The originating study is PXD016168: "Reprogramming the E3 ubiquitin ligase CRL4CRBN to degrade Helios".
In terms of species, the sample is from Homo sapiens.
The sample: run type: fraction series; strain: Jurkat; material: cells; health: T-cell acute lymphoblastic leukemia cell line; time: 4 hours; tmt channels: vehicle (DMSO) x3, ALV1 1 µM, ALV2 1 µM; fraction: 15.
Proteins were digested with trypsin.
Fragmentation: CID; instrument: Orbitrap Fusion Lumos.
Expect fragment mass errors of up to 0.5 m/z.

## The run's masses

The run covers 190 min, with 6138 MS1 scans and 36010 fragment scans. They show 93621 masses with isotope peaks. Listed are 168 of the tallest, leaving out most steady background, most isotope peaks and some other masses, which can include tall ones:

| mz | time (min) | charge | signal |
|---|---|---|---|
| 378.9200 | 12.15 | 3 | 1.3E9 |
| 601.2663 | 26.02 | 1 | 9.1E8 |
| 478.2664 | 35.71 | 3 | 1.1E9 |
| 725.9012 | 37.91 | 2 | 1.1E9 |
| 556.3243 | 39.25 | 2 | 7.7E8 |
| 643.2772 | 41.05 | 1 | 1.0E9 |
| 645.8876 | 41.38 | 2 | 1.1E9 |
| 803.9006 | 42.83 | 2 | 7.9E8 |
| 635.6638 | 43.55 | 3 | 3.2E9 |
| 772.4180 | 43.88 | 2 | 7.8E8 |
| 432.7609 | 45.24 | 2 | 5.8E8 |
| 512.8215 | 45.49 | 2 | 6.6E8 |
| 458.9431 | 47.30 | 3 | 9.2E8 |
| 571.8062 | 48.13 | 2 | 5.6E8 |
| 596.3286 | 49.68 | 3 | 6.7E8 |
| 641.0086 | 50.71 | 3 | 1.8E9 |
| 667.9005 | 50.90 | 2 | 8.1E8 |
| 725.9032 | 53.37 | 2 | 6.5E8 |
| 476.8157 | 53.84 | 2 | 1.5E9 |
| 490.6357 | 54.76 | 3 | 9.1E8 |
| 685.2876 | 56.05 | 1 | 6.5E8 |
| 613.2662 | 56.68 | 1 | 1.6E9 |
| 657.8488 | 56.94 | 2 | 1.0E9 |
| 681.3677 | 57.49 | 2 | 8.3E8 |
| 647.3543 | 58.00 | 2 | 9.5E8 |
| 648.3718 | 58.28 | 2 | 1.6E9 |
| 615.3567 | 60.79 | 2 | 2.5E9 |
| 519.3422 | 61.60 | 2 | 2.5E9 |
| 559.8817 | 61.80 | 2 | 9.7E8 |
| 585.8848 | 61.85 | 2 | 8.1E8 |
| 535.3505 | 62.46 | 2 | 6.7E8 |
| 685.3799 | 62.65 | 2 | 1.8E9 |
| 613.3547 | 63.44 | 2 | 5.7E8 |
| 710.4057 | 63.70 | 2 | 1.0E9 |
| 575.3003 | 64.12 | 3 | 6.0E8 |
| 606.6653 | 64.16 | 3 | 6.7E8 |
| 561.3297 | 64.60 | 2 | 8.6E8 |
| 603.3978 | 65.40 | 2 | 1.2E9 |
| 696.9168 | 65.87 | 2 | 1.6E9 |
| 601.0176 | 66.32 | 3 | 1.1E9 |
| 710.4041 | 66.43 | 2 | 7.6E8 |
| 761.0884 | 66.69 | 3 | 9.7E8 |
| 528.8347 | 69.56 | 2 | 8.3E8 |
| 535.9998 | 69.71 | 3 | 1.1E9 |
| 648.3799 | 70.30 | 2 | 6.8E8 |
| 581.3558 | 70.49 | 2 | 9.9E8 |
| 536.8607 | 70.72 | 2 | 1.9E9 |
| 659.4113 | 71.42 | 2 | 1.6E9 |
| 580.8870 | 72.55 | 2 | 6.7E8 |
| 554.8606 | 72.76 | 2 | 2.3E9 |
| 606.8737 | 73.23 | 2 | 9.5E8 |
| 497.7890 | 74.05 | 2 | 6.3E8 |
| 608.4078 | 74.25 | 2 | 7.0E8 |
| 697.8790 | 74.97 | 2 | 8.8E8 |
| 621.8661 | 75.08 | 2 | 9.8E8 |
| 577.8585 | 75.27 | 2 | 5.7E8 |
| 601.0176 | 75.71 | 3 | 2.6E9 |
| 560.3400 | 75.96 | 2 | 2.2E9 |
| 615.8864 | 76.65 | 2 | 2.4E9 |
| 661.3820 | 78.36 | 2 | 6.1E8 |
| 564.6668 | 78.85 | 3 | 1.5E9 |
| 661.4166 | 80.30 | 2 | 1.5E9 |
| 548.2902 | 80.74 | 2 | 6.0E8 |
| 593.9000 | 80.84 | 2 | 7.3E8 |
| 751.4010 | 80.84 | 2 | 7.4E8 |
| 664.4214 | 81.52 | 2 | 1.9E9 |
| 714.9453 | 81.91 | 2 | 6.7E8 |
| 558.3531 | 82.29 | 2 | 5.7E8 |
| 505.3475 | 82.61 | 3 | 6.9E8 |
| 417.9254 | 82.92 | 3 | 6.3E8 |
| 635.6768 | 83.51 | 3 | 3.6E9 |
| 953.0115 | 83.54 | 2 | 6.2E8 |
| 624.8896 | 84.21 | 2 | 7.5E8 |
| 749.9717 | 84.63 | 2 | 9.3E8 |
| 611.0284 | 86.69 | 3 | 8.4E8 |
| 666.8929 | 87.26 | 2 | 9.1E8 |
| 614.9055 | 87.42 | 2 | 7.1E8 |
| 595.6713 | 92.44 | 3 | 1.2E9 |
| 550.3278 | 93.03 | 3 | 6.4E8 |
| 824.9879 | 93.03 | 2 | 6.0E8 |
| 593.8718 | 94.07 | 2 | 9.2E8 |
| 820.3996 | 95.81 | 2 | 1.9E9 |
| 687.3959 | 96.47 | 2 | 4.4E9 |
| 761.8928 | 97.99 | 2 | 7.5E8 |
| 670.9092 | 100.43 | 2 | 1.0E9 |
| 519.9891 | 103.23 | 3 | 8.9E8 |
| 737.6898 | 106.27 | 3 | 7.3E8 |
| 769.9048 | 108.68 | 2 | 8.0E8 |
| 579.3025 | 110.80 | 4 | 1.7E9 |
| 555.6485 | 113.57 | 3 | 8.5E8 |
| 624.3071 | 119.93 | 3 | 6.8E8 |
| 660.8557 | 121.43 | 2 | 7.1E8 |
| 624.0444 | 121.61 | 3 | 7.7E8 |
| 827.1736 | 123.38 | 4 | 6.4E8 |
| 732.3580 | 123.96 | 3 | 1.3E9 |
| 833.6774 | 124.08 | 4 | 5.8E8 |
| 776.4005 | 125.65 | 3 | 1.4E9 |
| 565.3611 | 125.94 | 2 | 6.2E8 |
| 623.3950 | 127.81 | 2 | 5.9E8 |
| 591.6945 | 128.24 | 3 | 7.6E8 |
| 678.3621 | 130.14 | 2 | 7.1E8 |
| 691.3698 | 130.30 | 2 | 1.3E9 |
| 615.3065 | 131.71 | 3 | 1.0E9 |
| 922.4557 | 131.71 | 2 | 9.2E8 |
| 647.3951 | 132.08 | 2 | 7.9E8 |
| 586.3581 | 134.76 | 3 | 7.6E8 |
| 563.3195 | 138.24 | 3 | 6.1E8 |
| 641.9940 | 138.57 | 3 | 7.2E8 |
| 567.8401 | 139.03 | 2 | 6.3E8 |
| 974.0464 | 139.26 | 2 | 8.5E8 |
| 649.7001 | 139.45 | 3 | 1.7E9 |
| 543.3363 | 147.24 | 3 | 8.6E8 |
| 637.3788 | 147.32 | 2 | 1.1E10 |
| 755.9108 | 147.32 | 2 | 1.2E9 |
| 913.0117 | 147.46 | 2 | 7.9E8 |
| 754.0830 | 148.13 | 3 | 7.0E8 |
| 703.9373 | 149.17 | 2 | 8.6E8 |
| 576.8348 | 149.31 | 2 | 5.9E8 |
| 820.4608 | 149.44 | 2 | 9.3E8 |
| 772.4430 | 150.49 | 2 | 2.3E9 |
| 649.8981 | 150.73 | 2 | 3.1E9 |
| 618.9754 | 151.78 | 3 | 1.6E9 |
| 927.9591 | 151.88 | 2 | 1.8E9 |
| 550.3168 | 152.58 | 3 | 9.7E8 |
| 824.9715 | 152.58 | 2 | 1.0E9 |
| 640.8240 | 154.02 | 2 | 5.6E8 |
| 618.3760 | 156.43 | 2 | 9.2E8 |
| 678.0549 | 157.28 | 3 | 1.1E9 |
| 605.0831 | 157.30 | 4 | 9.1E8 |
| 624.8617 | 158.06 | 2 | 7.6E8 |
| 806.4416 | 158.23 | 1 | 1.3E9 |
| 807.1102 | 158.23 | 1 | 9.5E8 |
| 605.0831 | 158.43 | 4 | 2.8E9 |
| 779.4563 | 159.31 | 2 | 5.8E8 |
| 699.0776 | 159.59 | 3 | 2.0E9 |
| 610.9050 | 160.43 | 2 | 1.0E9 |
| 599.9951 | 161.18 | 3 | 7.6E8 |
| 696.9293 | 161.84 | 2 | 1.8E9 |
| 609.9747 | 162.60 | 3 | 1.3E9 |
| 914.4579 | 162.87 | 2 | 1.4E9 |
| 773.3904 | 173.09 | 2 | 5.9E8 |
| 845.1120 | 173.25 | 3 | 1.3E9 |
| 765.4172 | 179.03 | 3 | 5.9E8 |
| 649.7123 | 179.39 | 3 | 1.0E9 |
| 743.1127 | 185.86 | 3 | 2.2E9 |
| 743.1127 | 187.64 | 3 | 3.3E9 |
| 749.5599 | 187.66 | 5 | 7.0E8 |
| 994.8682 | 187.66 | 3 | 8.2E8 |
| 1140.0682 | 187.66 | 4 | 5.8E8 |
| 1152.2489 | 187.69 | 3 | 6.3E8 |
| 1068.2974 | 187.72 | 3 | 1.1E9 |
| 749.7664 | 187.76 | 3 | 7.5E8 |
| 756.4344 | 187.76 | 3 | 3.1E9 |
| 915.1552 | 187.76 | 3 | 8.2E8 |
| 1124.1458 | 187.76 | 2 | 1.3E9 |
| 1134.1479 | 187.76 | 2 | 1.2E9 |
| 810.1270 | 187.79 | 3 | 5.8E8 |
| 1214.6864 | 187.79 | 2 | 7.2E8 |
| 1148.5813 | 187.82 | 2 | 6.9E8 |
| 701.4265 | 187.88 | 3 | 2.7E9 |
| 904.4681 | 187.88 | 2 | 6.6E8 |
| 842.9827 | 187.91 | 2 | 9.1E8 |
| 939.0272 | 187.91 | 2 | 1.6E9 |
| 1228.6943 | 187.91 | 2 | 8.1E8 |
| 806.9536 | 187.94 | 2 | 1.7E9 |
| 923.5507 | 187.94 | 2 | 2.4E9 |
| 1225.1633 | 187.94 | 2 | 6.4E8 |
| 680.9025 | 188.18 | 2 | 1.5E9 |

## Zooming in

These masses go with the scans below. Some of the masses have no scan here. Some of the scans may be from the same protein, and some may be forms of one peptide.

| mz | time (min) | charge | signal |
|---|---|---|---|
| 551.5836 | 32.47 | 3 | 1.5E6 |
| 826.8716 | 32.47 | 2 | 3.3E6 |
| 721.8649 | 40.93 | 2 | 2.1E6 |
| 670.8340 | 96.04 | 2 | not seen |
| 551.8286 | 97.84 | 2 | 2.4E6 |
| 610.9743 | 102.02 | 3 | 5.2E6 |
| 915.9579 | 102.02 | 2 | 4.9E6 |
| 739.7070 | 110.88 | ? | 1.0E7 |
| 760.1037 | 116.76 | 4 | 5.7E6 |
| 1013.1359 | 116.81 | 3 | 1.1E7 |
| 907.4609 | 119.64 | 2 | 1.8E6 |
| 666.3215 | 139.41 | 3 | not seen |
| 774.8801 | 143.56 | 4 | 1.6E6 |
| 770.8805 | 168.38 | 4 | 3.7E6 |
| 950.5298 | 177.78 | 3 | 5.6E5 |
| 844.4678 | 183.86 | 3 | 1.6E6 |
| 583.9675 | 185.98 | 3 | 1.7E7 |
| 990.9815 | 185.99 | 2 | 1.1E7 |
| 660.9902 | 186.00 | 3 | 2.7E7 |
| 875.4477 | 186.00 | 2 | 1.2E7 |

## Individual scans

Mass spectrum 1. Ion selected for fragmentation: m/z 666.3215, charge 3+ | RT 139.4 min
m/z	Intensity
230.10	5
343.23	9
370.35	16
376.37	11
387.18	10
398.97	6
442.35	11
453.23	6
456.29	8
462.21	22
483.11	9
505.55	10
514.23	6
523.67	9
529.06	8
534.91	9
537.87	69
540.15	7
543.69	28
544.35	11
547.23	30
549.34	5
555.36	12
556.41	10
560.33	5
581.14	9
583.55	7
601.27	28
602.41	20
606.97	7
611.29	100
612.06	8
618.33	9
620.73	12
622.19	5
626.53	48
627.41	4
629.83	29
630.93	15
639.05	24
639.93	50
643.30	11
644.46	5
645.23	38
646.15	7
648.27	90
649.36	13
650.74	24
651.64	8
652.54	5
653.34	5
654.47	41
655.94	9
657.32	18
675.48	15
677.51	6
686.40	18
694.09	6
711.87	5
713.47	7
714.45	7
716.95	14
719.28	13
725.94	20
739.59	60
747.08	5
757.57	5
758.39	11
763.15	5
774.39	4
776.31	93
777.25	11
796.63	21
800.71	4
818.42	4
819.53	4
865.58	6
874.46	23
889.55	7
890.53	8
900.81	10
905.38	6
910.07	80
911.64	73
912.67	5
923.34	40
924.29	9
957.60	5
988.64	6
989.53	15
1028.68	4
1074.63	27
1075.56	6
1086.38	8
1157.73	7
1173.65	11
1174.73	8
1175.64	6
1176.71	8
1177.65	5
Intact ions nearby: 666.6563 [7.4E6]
First choice: (tmt)-VILALGDYM(ox)GATC(cam)HAC(cam) (0.99)
Assigned peaks: y3 (387.18); b2 (442.35); y8-H2O++ (453.23); y8++ (462.21); y9-H2O++ (534.91); b8++ (537.87); y9++ (543.69); y4 (547.23); b3 (555.36); y10++ (601.27); b9++ (611.29); y11-H2O++ (620.73); b4 (626.53); b4 M+1 (627.41); y11++ (629.83); b10++ (639.93); y5 (648.27); y5 M+1 (649.36); b11++ (675.48); y12++ (686.40); b12-H2O++ (716.95); y6 (719.28); b12++ (725.94); b5 (739.59); y7 (776.31); y7 M+1 (777.25); b6 (796.63); b14++ (874.46); y8-H2O (905.38); b15++ (910.07); b7 (911.64); b7 M+1 (912.67); y8 (923.34); y8 M+1 (924.29); b8 (1074.63); b8 M+1 (1075.56); y9 (1086.38)

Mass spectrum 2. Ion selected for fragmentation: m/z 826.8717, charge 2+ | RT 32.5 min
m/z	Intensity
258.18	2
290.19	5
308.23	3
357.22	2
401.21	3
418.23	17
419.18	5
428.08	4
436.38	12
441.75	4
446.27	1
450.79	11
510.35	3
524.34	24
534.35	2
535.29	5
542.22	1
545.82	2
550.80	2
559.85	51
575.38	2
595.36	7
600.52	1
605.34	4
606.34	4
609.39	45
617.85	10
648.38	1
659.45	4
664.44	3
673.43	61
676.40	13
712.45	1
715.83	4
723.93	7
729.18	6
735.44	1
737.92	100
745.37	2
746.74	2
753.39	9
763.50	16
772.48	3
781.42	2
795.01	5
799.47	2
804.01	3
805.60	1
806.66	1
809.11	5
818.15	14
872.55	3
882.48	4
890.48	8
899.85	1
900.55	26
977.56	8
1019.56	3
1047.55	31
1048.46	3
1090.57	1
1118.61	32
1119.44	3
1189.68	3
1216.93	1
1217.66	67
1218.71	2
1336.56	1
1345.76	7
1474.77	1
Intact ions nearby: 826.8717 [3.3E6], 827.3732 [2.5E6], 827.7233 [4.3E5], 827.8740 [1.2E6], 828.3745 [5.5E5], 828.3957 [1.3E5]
First choice: (tmt)-SGC(cam)AASHFAVQEC(cam) (0.99)
Assigned peaks: y2-H2O (290.19); y2 (308.23); y3-H2O (418.23); y3 (436.38); b7++ (450.79); b8++ (524.34); b3 (534.35); y4 (535.29); b9++ (559.85); b4 (605.34); y5 (606.34); b10++ (609.39); b11++ (673.43); b5 (676.40); b12++ (737.92); y6 (753.39); b6 (763.50); p-H2O++ (818.15); b7-H2O (882.48); y7 (890.48); b7 (900.55); y8 (977.56); a8 (1019.56); b8 (1047.55); b9 (1118.61); b9 M+1 (1119.44); a10 (1189.68); b10 (1217.66); b10 M+1 (1218.71); b11 (1345.76); b12 (1474.77)

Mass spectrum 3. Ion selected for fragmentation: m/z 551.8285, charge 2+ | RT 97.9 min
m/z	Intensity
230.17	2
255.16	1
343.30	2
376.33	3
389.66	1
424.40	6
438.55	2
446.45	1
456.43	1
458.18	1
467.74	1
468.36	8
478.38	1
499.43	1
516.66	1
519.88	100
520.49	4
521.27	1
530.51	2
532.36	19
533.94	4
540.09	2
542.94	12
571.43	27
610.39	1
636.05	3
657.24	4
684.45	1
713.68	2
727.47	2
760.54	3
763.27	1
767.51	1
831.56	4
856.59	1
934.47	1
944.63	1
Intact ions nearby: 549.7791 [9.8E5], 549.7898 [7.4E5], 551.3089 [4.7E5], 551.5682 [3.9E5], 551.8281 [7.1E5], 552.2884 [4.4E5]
First choice: (tmt)-LLDLM(ox)PR (0.99)
Assigned peaks: b1 (343.30); y4 (532.36); p-H2O++ (542.94); b3 (571.43); y6 (760.54); b5 (831.56)

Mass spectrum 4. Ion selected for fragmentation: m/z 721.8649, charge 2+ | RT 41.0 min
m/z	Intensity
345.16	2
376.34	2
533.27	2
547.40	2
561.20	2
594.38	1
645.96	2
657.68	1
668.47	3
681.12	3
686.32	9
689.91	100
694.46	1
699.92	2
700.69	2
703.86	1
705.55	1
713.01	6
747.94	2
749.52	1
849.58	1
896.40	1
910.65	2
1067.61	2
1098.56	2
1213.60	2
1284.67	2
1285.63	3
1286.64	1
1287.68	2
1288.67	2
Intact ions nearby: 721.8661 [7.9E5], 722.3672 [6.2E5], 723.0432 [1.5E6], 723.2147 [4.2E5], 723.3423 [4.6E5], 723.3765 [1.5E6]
First choice: (tmt)-DAMMAM(ox)NGK(tmt) (0.35); or (tmt)-DAM(ox)MAMNGK(tmt) (0.30); or (tmt)-DAMM(ox)AMNGK(tmt) (0.25)
Assigned peaks, assuming the first: y1 (376.34); p-H2O++ (713.01)

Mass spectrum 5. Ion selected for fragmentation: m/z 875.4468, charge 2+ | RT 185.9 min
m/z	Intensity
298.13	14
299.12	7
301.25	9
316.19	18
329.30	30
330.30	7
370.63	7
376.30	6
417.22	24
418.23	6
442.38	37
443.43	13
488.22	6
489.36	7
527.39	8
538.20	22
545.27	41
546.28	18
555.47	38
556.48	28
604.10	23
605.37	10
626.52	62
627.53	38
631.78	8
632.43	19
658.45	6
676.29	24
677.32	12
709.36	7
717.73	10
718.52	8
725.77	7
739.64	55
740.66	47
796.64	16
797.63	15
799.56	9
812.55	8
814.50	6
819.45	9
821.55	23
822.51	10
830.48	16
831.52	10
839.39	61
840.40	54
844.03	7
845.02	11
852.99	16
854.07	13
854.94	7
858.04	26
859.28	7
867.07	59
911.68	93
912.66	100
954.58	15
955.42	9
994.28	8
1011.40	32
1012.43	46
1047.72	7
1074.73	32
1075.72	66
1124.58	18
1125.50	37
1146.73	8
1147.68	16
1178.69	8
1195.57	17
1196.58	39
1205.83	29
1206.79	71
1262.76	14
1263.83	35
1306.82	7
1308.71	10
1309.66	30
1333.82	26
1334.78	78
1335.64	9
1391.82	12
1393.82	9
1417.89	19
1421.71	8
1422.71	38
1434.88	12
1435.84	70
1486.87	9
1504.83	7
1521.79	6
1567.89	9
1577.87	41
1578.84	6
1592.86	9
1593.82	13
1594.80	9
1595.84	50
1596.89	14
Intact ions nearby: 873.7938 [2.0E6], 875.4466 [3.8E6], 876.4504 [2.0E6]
Compared with scan 1, the neutral mass is about 247.06 Da lighter. The peaks in common include scan 1's b2, b3, b4, b5, b6, b7 and b8. Moved by the same mass: scan 1's y8 to 676.29 (y6 here), y9 to 839.39 (y7 here).
First choice: (tmt)-VILALGDYMGATC(cam)H (0.99)
Assigned peaks: y2-H2O (298.13); a1 (301.25); y2 (316.19); b1 (329.30); y3 (417.22); y3 M+1 (418.23); b2 (442.38); b2 M+1 (443.43); y4 (488.22); a3 (527.39); y5 (545.27); y5 M+1 (546.28); b3 (555.47); b4 (626.52); y6-H2O (658.45); y6 (676.29); y6 M+1 (677.32); b5 (739.64); b6 (796.64); y7 (839.39); b7 (911.68); y9 (1011.40); b8 (1074.73); y10 (1124.58); y11 (1195.57); b9 (1205.83); b10 (1262.76); y12 (1308.71); b11 (1333.82); y13 (1421.71); b12 (1434.88)

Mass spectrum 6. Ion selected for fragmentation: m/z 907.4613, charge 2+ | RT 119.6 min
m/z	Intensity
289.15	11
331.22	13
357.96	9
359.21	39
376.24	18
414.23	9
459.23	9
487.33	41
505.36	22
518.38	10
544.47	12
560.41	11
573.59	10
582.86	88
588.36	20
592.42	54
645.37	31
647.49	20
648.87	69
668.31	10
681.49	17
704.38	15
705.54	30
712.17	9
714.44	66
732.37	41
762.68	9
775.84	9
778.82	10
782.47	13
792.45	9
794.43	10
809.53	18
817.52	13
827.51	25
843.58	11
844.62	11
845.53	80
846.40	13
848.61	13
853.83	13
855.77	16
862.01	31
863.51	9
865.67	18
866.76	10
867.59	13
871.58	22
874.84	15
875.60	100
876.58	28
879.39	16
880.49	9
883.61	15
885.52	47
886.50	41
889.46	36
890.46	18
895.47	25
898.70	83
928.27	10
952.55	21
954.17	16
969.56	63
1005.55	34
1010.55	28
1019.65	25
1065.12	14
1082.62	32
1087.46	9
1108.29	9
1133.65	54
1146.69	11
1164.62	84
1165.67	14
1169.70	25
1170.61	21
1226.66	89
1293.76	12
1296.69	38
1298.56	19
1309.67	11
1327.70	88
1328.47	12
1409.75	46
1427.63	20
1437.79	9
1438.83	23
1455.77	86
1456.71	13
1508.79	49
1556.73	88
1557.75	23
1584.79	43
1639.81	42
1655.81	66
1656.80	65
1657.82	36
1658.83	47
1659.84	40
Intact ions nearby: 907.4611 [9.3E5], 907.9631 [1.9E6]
First choice: (tmt)-EQTGSIC(cam)QYLVMR (0.99)
Assigned peaks: y2-NH3 (289.15); a1 (331.22); b1 (359.21); a2 (459.23); b2 (487.33); y4 (518.38); a3 (560.41); b3 (588.36); b4 (645.37); y5 (681.49); a5 (704.38); b5-H2O (714.44); b5 (732.37); y6-NH3 (792.45); y6 (809.53); a6 (817.52); b6-H2O (827.51); b6 (845.53); b6 M+1 (846.40); p-H2O++ (898.70); y7 (969.56); b7 (1005.55); y8 (1082.62); b8 (1133.65); y9 (1169.70); y9 M+1 (1170.61); y10 (1226.66); b9 (1296.69); y11-H2O (1309.67); y11 (1327.70); b10 (1409.75); y12-H2O (1437.79); y12 (1455.77); y12 M+1 (1456.71); b11 (1508.79); b12 (1639.81)

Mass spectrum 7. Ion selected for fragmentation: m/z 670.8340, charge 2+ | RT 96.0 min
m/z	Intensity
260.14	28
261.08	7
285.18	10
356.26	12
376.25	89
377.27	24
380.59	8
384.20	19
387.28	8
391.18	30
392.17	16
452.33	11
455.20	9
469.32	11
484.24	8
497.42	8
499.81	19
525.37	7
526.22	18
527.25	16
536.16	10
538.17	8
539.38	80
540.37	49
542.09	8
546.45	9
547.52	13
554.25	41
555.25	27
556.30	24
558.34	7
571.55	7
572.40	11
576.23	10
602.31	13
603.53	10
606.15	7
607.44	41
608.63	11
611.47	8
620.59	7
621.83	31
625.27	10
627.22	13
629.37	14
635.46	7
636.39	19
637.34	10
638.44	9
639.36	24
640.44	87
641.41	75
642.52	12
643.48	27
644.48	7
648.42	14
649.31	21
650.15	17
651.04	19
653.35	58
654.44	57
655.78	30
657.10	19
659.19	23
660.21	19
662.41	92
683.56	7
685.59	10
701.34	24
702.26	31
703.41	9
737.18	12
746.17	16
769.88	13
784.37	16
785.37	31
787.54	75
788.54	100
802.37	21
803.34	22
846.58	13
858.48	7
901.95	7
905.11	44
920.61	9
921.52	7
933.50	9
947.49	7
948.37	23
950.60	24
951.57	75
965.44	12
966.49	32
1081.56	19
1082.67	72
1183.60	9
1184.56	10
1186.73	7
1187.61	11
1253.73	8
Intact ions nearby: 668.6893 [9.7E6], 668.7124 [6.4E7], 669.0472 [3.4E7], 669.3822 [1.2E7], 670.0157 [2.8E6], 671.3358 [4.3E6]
First choice: VC(cam)MYFTYK(tmt) (0.99)
Assigned peaks: b2 (260.14); y1 (376.25); y1 M+1 (377.27); b3 (391.18); b4-H2O (536.16); y2 (539.38); b4 (554.25); y3 (640.44); b5 (701.34); b6-H2O (784.37); y4 (787.54); b6 (802.37); y5-NH3 (933.50); b7-H2O (947.49); y5 (950.60); b7 (965.44); y6 (1081.56)

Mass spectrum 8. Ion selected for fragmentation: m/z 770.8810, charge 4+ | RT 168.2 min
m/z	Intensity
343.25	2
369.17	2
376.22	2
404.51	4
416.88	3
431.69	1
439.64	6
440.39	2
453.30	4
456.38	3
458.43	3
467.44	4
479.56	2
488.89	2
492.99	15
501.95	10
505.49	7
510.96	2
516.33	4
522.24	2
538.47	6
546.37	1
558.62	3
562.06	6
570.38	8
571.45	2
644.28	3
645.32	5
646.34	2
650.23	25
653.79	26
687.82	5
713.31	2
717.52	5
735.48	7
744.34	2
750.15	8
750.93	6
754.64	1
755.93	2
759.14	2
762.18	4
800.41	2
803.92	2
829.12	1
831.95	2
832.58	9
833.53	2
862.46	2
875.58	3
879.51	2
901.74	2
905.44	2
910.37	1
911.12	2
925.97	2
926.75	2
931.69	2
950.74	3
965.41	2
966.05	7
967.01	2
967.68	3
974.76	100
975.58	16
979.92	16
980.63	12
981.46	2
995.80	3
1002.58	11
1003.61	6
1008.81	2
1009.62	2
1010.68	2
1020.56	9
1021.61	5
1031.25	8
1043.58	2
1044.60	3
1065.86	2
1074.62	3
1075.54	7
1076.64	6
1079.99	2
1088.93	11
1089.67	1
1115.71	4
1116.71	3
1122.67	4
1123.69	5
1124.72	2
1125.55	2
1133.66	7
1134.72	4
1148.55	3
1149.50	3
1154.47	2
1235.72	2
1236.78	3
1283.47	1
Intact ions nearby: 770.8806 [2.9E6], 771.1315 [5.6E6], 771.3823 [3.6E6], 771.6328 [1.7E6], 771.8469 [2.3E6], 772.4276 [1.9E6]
First choice: (tmt)-IINFDTSLPTSHTYLGADMEEFHGR (0.98)
Assigned peaks: y3 (369.17); b2 (456.38); y8-H2O++ or b7-H2O++ (501.95); y4 (516.33); b3 (570.38); b3 M+1 (571.45); y5 (645.32); y5 M+1 (646.34); y17+++ (650.23); b4 (717.52); b5 (832.58); b5 M+1 (833.53); y7 (905.44); y17++ (974.76); b7-H2O (1002.58); b7 (1020.56); b7 M+1 (1021.61); b18++ (1088.93); b8 (1133.66); b8 M+1 (1134.72); y10 (1148.55)

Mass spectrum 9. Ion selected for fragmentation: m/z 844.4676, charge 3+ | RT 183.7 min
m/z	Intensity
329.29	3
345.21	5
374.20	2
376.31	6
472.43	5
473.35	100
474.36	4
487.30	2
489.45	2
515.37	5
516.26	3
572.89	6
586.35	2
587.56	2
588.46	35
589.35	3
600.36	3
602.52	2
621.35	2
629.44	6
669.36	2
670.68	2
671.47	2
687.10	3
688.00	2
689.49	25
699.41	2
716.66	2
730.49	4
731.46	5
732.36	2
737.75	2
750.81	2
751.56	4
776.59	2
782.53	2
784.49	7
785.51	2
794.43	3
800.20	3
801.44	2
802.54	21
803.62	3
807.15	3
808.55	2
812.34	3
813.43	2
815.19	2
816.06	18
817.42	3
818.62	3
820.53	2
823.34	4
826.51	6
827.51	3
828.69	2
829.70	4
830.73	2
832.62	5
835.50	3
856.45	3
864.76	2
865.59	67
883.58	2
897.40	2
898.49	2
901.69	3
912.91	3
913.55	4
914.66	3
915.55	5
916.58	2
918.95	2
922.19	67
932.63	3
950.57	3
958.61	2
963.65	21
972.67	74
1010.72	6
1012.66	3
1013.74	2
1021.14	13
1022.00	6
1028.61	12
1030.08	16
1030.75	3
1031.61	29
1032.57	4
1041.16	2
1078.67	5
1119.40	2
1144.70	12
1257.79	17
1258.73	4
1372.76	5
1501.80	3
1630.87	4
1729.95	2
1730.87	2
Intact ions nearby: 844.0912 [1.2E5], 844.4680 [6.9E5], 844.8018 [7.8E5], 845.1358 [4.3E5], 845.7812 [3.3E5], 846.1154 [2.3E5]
First choice: (tmt)-VSVSESNVLLDEEVLTDPK(tmt) (0.99)
Assigned peaks: b1 (329.29); y4++ (345.21); y1 (376.31); y2 (473.35); y2 M+1 (474.36); a3 (487.30); b3 (515.37); b9++ (572.89); y3 (588.46); y3 M+1 (589.35); b11++ (687.10); y4 (689.49); b5 (731.46); b5 M+1 (732.36); y5-H2O (784.49); y5-H2O M+1 (785.51); y5 (802.54); y5 M+1 (803.62); b13++ (816.06); b6 (818.62); b14-H2O++ (856.45); b14++ (865.59); y6 (901.69); b7-NH3 (915.55); b7-NH3 M+1 (916.58); b15++ (922.19); b7 (932.63); b16-H2O++ (963.65); b16++ (972.67); y7-H2O (1012.66); y7-H2O M+1 (1013.74); b17-H2O++ (1021.14); b17++ (1030.08); b8 (1031.61); b8 M+1 (1032.57); b18++ (1078.67); b9 (1144.70); b10 (1257.79); b10 M+1 (1258.73); b11 (1372.76); b12 (1501.80); b13 (1630.87); b14 (1729.95); b14 M+1 (1730.87)

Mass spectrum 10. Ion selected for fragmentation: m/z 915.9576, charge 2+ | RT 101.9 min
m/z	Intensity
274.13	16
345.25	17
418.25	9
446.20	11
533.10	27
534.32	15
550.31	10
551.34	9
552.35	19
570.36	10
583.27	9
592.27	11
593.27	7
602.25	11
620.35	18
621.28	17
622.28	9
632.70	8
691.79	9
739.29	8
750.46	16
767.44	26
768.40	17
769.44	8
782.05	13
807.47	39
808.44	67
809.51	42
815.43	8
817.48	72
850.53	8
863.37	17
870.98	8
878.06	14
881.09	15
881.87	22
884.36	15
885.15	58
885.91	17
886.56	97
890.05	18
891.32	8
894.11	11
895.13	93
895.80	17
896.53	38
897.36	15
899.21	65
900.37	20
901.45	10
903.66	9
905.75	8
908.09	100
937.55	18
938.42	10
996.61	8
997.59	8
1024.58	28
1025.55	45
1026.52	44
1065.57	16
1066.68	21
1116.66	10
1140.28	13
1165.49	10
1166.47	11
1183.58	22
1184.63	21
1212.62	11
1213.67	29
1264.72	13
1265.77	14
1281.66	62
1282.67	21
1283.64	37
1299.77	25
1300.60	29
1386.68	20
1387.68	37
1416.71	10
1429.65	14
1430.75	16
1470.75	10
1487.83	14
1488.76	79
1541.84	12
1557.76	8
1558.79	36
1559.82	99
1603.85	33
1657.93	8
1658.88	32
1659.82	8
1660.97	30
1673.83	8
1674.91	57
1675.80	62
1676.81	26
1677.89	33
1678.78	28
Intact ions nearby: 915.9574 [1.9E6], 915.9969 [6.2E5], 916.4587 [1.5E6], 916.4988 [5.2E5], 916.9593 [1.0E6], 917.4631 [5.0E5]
First choice: (tmt)-DTSSFQEGTVFEVR (0.90)
Assigned peaks: y2 (274.13); b1 (345.25); a2 (418.25); b2 (446.20); y9++ or b3 (533.10); y4 (550.31); a4 (592.27); b4-H2O (602.25); b4 (620.35); a5 (739.29); y6 (750.46); b5 (767.44); b5 M+1 (768.40); y7 (807.47); b7 (1024.58); b9-NH3 (1165.49); b10-NH3 (1264.72); b10 (1281.66); b10 M+1 (1282.67); b12 (1557.76)

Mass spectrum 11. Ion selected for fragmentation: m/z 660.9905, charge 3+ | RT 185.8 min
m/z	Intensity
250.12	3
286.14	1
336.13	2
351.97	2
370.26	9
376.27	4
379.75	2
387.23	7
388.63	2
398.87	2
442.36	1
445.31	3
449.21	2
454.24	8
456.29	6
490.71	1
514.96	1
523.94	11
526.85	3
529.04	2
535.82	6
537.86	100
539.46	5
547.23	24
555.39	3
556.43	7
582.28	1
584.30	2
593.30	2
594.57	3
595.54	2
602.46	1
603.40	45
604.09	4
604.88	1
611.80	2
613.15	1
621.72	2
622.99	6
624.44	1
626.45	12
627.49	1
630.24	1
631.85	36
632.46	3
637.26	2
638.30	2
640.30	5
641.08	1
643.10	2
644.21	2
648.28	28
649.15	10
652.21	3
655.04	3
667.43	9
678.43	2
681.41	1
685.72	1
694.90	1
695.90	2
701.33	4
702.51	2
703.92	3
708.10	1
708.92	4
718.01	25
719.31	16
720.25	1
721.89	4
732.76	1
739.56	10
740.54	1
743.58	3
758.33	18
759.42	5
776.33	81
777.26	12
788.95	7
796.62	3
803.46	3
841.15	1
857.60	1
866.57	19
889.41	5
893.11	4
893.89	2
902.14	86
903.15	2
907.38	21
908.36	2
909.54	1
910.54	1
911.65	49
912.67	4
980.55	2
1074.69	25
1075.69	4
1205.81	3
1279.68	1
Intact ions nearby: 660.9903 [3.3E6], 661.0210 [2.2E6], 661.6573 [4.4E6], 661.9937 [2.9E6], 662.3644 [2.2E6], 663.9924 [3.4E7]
Relative to scan 1, this peptide measures about 15.99 Da lighter. Recurring here: scan 1's b7, b8, b8++, y3, y4, y5, y6 and y7. Shifted by that mass, divided by the ion's charge: scan 1's b9++ to 603.40, b10++ to 631.85, b11++ to 667.43, b12++ to 718.01, b14++ to 866.57.
First choice: (tmt)-VILALGDYMGATC(cam)HAC(cam) (0.99)
Assigned peaks: y2 (250.12); b5++ or y3-NH3 (370.26); y3 (387.23); y8++ (454.24); y9++ (535.82); b8++ (537.86); y4 (547.23); b3 (555.39); y10++ (593.30); b9++ (603.40); y11++ (621.72); b10-H2O++ (622.99); b4 (626.45); b4 M+1 (627.49); b10++ (631.85); y5 (648.28); y5 M+1 (649.15); b11++ (667.43); y6-H2O (701.33); y6-H2O M+1 (702.51); b12-H2O++ (708.92); b12++ (718.01); y6 (719.31); y6 M+1 (720.25); b5 (739.56); b5 M+1 (740.54); y7-H2O (758.33); y7-H2O M+1 (759.42); y7 (776.33); y7 M+1 (777.26); b13-H2O++ (788.95); b6 (796.62); b14++ (866.57); y8-H2O (889.41); b15++ (902.14); y8 (907.38); y8 M+1 (908.36); b7 (911.65); b7 M+1 (912.67); b8 (1074.69); b8 M+1 (1075.69); b9 (1205.81)

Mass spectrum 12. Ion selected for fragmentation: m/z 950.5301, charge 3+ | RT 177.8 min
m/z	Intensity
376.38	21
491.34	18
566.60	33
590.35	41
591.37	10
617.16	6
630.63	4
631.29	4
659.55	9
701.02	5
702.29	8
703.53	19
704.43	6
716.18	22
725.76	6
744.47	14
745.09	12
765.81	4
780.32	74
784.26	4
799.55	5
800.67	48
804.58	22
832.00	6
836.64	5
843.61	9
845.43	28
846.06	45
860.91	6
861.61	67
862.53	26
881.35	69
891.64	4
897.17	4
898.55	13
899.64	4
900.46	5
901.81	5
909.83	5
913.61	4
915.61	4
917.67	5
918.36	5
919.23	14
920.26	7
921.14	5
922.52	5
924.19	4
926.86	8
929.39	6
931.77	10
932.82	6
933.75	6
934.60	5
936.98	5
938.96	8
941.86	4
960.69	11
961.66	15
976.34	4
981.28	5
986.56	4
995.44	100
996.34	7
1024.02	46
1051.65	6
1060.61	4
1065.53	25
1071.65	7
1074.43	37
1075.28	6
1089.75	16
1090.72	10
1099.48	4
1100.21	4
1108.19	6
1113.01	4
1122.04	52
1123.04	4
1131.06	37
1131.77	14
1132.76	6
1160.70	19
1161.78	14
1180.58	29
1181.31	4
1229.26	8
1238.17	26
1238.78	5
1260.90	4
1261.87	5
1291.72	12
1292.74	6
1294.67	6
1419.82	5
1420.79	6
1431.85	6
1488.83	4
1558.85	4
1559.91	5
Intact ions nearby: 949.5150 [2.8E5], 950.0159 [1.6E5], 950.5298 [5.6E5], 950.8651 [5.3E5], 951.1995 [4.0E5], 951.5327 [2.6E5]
First choice: (tmt)-K(tmt)LVC(cam)GDEGLGAMAEVGTIVDK(tmt) (0.99)
Assigned peaks: y1 (376.38); y2 (491.34); b6++ (566.60); y3 (590.35); y3 M+1 (591.37); b8++ (659.55); y4 (703.53); y4 M+1 (704.43); b9++ (716.18); b10++ (744.47); b11++ (780.32); b3 (799.55); y5 (804.58); y6-H2O (843.61); b12++ (845.43); y6 (861.61); y6 M+1 (862.53); b13++ (881.35); y16++ (917.67); a4 (931.77); y7 (960.69); b15++ (995.44); b16++ (1024.02); y8-H2O (1071.65); b17++ (1074.43); y8 (1089.75); y8 M+1 (1090.72); b18++ (1131.06); b6 (1131.77); b6 M+1 (1132.76); y9 (1160.70); y9 M+1 (1161.78); b19++ (1180.58); b7 (1260.90); y10 (1291.72); y10 M+1 (1292.74); y12 (1419.82); b11 (1558.85)

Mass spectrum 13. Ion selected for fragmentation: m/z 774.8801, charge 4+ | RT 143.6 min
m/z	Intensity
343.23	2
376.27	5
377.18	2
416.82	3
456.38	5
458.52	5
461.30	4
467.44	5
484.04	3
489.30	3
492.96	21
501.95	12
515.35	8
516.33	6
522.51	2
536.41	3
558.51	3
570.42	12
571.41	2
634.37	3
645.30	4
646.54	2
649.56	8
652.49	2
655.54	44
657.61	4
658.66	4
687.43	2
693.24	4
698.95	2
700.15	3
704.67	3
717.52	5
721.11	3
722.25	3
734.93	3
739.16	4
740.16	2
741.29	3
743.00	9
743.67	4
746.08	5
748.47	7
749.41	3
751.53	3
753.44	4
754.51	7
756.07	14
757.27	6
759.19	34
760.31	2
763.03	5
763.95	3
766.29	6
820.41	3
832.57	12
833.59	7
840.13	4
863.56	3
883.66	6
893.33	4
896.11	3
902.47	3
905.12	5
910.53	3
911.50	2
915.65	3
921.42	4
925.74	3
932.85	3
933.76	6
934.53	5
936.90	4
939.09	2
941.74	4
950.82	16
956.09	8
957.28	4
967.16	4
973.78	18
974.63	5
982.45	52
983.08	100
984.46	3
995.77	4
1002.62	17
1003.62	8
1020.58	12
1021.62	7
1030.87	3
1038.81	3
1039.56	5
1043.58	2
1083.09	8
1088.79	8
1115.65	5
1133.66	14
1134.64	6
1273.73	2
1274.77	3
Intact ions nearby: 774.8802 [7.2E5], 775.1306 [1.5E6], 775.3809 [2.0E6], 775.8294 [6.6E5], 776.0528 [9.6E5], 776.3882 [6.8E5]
Compared with scan 8, this peptide measures about 16.00 Da heavier. The peaks in common include that scan's b2, b3, b4, b5, b7, b8 and y5. Moved by the same mass, divided by the ion's charge: that scan's y7 to 921.42, y17++ to 982.45, y17+++ to 655.54.
First choice: (tmt)-IINFDTSLPTSHTYLGADM(ox)EEFHGR (0.99)
Assigned peaks: b1 (343.23); b2 (456.38); b3 (570.42); b3 M+1 (571.41); y5 (645.30); y17-H2O+++ (649.56); y17+++ (655.54); b4 (717.52); y20+++ (756.07); b5 (832.57); b5 M+1 (833.59); y7 (921.42); b23+++ (956.09); y17-H2O++ or y17-NH3++ (973.78); y17++ (982.45); b7-H2O (1002.62); b7 (1020.58); b7 M+1 (1021.62); b8 (1133.66); b8 M+1 (1134.64)

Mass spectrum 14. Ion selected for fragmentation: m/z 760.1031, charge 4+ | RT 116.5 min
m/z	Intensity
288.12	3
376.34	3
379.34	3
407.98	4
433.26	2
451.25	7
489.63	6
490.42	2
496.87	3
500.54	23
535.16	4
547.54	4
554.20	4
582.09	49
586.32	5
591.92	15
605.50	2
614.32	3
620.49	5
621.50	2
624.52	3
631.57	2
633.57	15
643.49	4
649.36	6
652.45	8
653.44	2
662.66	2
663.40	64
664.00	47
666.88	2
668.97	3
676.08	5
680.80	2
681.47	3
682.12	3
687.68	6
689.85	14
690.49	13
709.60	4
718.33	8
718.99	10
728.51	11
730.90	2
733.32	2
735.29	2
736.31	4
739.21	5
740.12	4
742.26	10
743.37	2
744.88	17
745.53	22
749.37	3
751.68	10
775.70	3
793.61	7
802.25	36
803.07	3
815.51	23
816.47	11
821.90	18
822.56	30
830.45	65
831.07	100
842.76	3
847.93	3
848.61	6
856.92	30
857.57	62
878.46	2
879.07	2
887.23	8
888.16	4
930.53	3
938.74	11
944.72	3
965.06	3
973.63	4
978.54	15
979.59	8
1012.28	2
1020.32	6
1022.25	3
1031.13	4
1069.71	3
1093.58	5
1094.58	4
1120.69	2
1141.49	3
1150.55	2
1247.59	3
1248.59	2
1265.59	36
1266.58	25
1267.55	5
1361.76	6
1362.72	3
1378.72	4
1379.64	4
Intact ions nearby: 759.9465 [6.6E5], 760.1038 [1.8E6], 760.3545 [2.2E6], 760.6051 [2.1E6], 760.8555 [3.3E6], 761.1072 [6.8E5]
First choice: (tmt)-VC(cam)YYYDGDIGNYYYGQGHPM(ox)K(tmt) (0.99)
Assigned peaks: y1 (376.34); y7++ (500.54); y8++ (582.09); y13+++ (591.92); y3 (620.49); y3 M+1 (621.50); b8++ (633.57); b3 (652.45); b3 M+1 (653.44); y9++ (663.40); b9++ (689.85); b10++ (718.33); y10++ (744.88); y11++ (802.25); b4 (815.51); b4 M+1 (816.47); y12++ (830.45); b12++ (856.92); y13++ (887.23); b13++ (938.74); b5 (978.54); b5 M+1 (979.59); b6 (1093.58); b6 M+1 (1094.58); b7 (1150.55); b8-H2O (1247.59); b8-H2O M+1 (1248.59); b8 (1265.59); b8 M+1 (1266.58); b9 (1378.72); b9 M+1 (1379.64)

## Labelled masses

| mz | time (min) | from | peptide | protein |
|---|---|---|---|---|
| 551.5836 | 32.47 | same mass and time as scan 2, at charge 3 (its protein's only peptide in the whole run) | (tmt)-SGC(cam)AASHFAVQEC(cam) | COA4 (rests on one peptide) |
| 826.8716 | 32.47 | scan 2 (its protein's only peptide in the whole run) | (tmt)-SGC(cam)AASHFAVQEC(cam) | COA4 (rests on one peptide) |
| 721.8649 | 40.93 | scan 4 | (tmt)-DAMMAM(ox)NGK(tmt) (site uncertain) | CIRBP |
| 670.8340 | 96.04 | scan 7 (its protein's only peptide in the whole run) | VC(cam)MYFTYK(tmt) | ELOC (rests on one peptide) |
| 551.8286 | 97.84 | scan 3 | (tmt)-LLDLM(ox)PR | INTS4 |
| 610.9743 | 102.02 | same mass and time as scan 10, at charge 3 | (tmt)-DTSSFQEGTVFEVR | SH3PXD2B |
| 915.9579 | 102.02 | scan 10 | (tmt)-DTSSFQEGTVFEVR | SH3PXD2B |
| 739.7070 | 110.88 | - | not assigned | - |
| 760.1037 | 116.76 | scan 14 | (tmt)-VC(cam)YYYDGDIGNYYYGQGHPM(ox)K(tmt) | HDAC2 |
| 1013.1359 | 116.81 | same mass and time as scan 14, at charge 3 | (tmt)-VC(cam)YYYDGDIGNYYYGQGHPM(ox)K(tmt) | HDAC2 |
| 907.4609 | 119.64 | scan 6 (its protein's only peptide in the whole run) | (tmt)-EQTGSIC(cam)QYLVMR | PNPLA2 (rests on one peptide) |
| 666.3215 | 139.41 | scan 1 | (tmt)-VILALGDYM(ox)GATC(cam)HAC(cam) | EIF4A2 |
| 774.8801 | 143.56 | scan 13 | (tmt)-IINFDTSLPTSHTYLGADM(ox)EEFHGR | CRBN |
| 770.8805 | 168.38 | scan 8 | (tmt)-IINFDTSLPTSHTYLGADMEEFHGR | CRBN |
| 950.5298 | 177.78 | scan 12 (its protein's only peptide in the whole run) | (tmt)-K(tmt)LVC(cam)GDEGLGAMAEVGTIVDK(tmt) | PPCDC (rests on one peptide) |
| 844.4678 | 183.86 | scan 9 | (tmt)-VSVSESNVLLDEEVLTDPK(tmt) | NF1 |
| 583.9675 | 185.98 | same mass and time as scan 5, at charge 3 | (tmt)-VILALGDYMGATC(cam)H | EIF4A2 |
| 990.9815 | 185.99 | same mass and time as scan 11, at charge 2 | (tmt)-VILALGDYMGATC(cam)HAC(cam) | EIF4A2 |
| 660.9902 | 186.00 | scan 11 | (tmt)-VILALGDYMGATC(cam)HAC(cam) | EIF4A2 |
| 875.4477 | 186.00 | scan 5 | (tmt)-VILALGDYMGATC(cam)H | EIF4A2 |

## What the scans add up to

- Scans 1, 5 and 11: 2 peptides of Eukaryotic initiation factor 4A-II (EIF4A2, Q14240). These scans cover residues 120-135 of its 407 residues.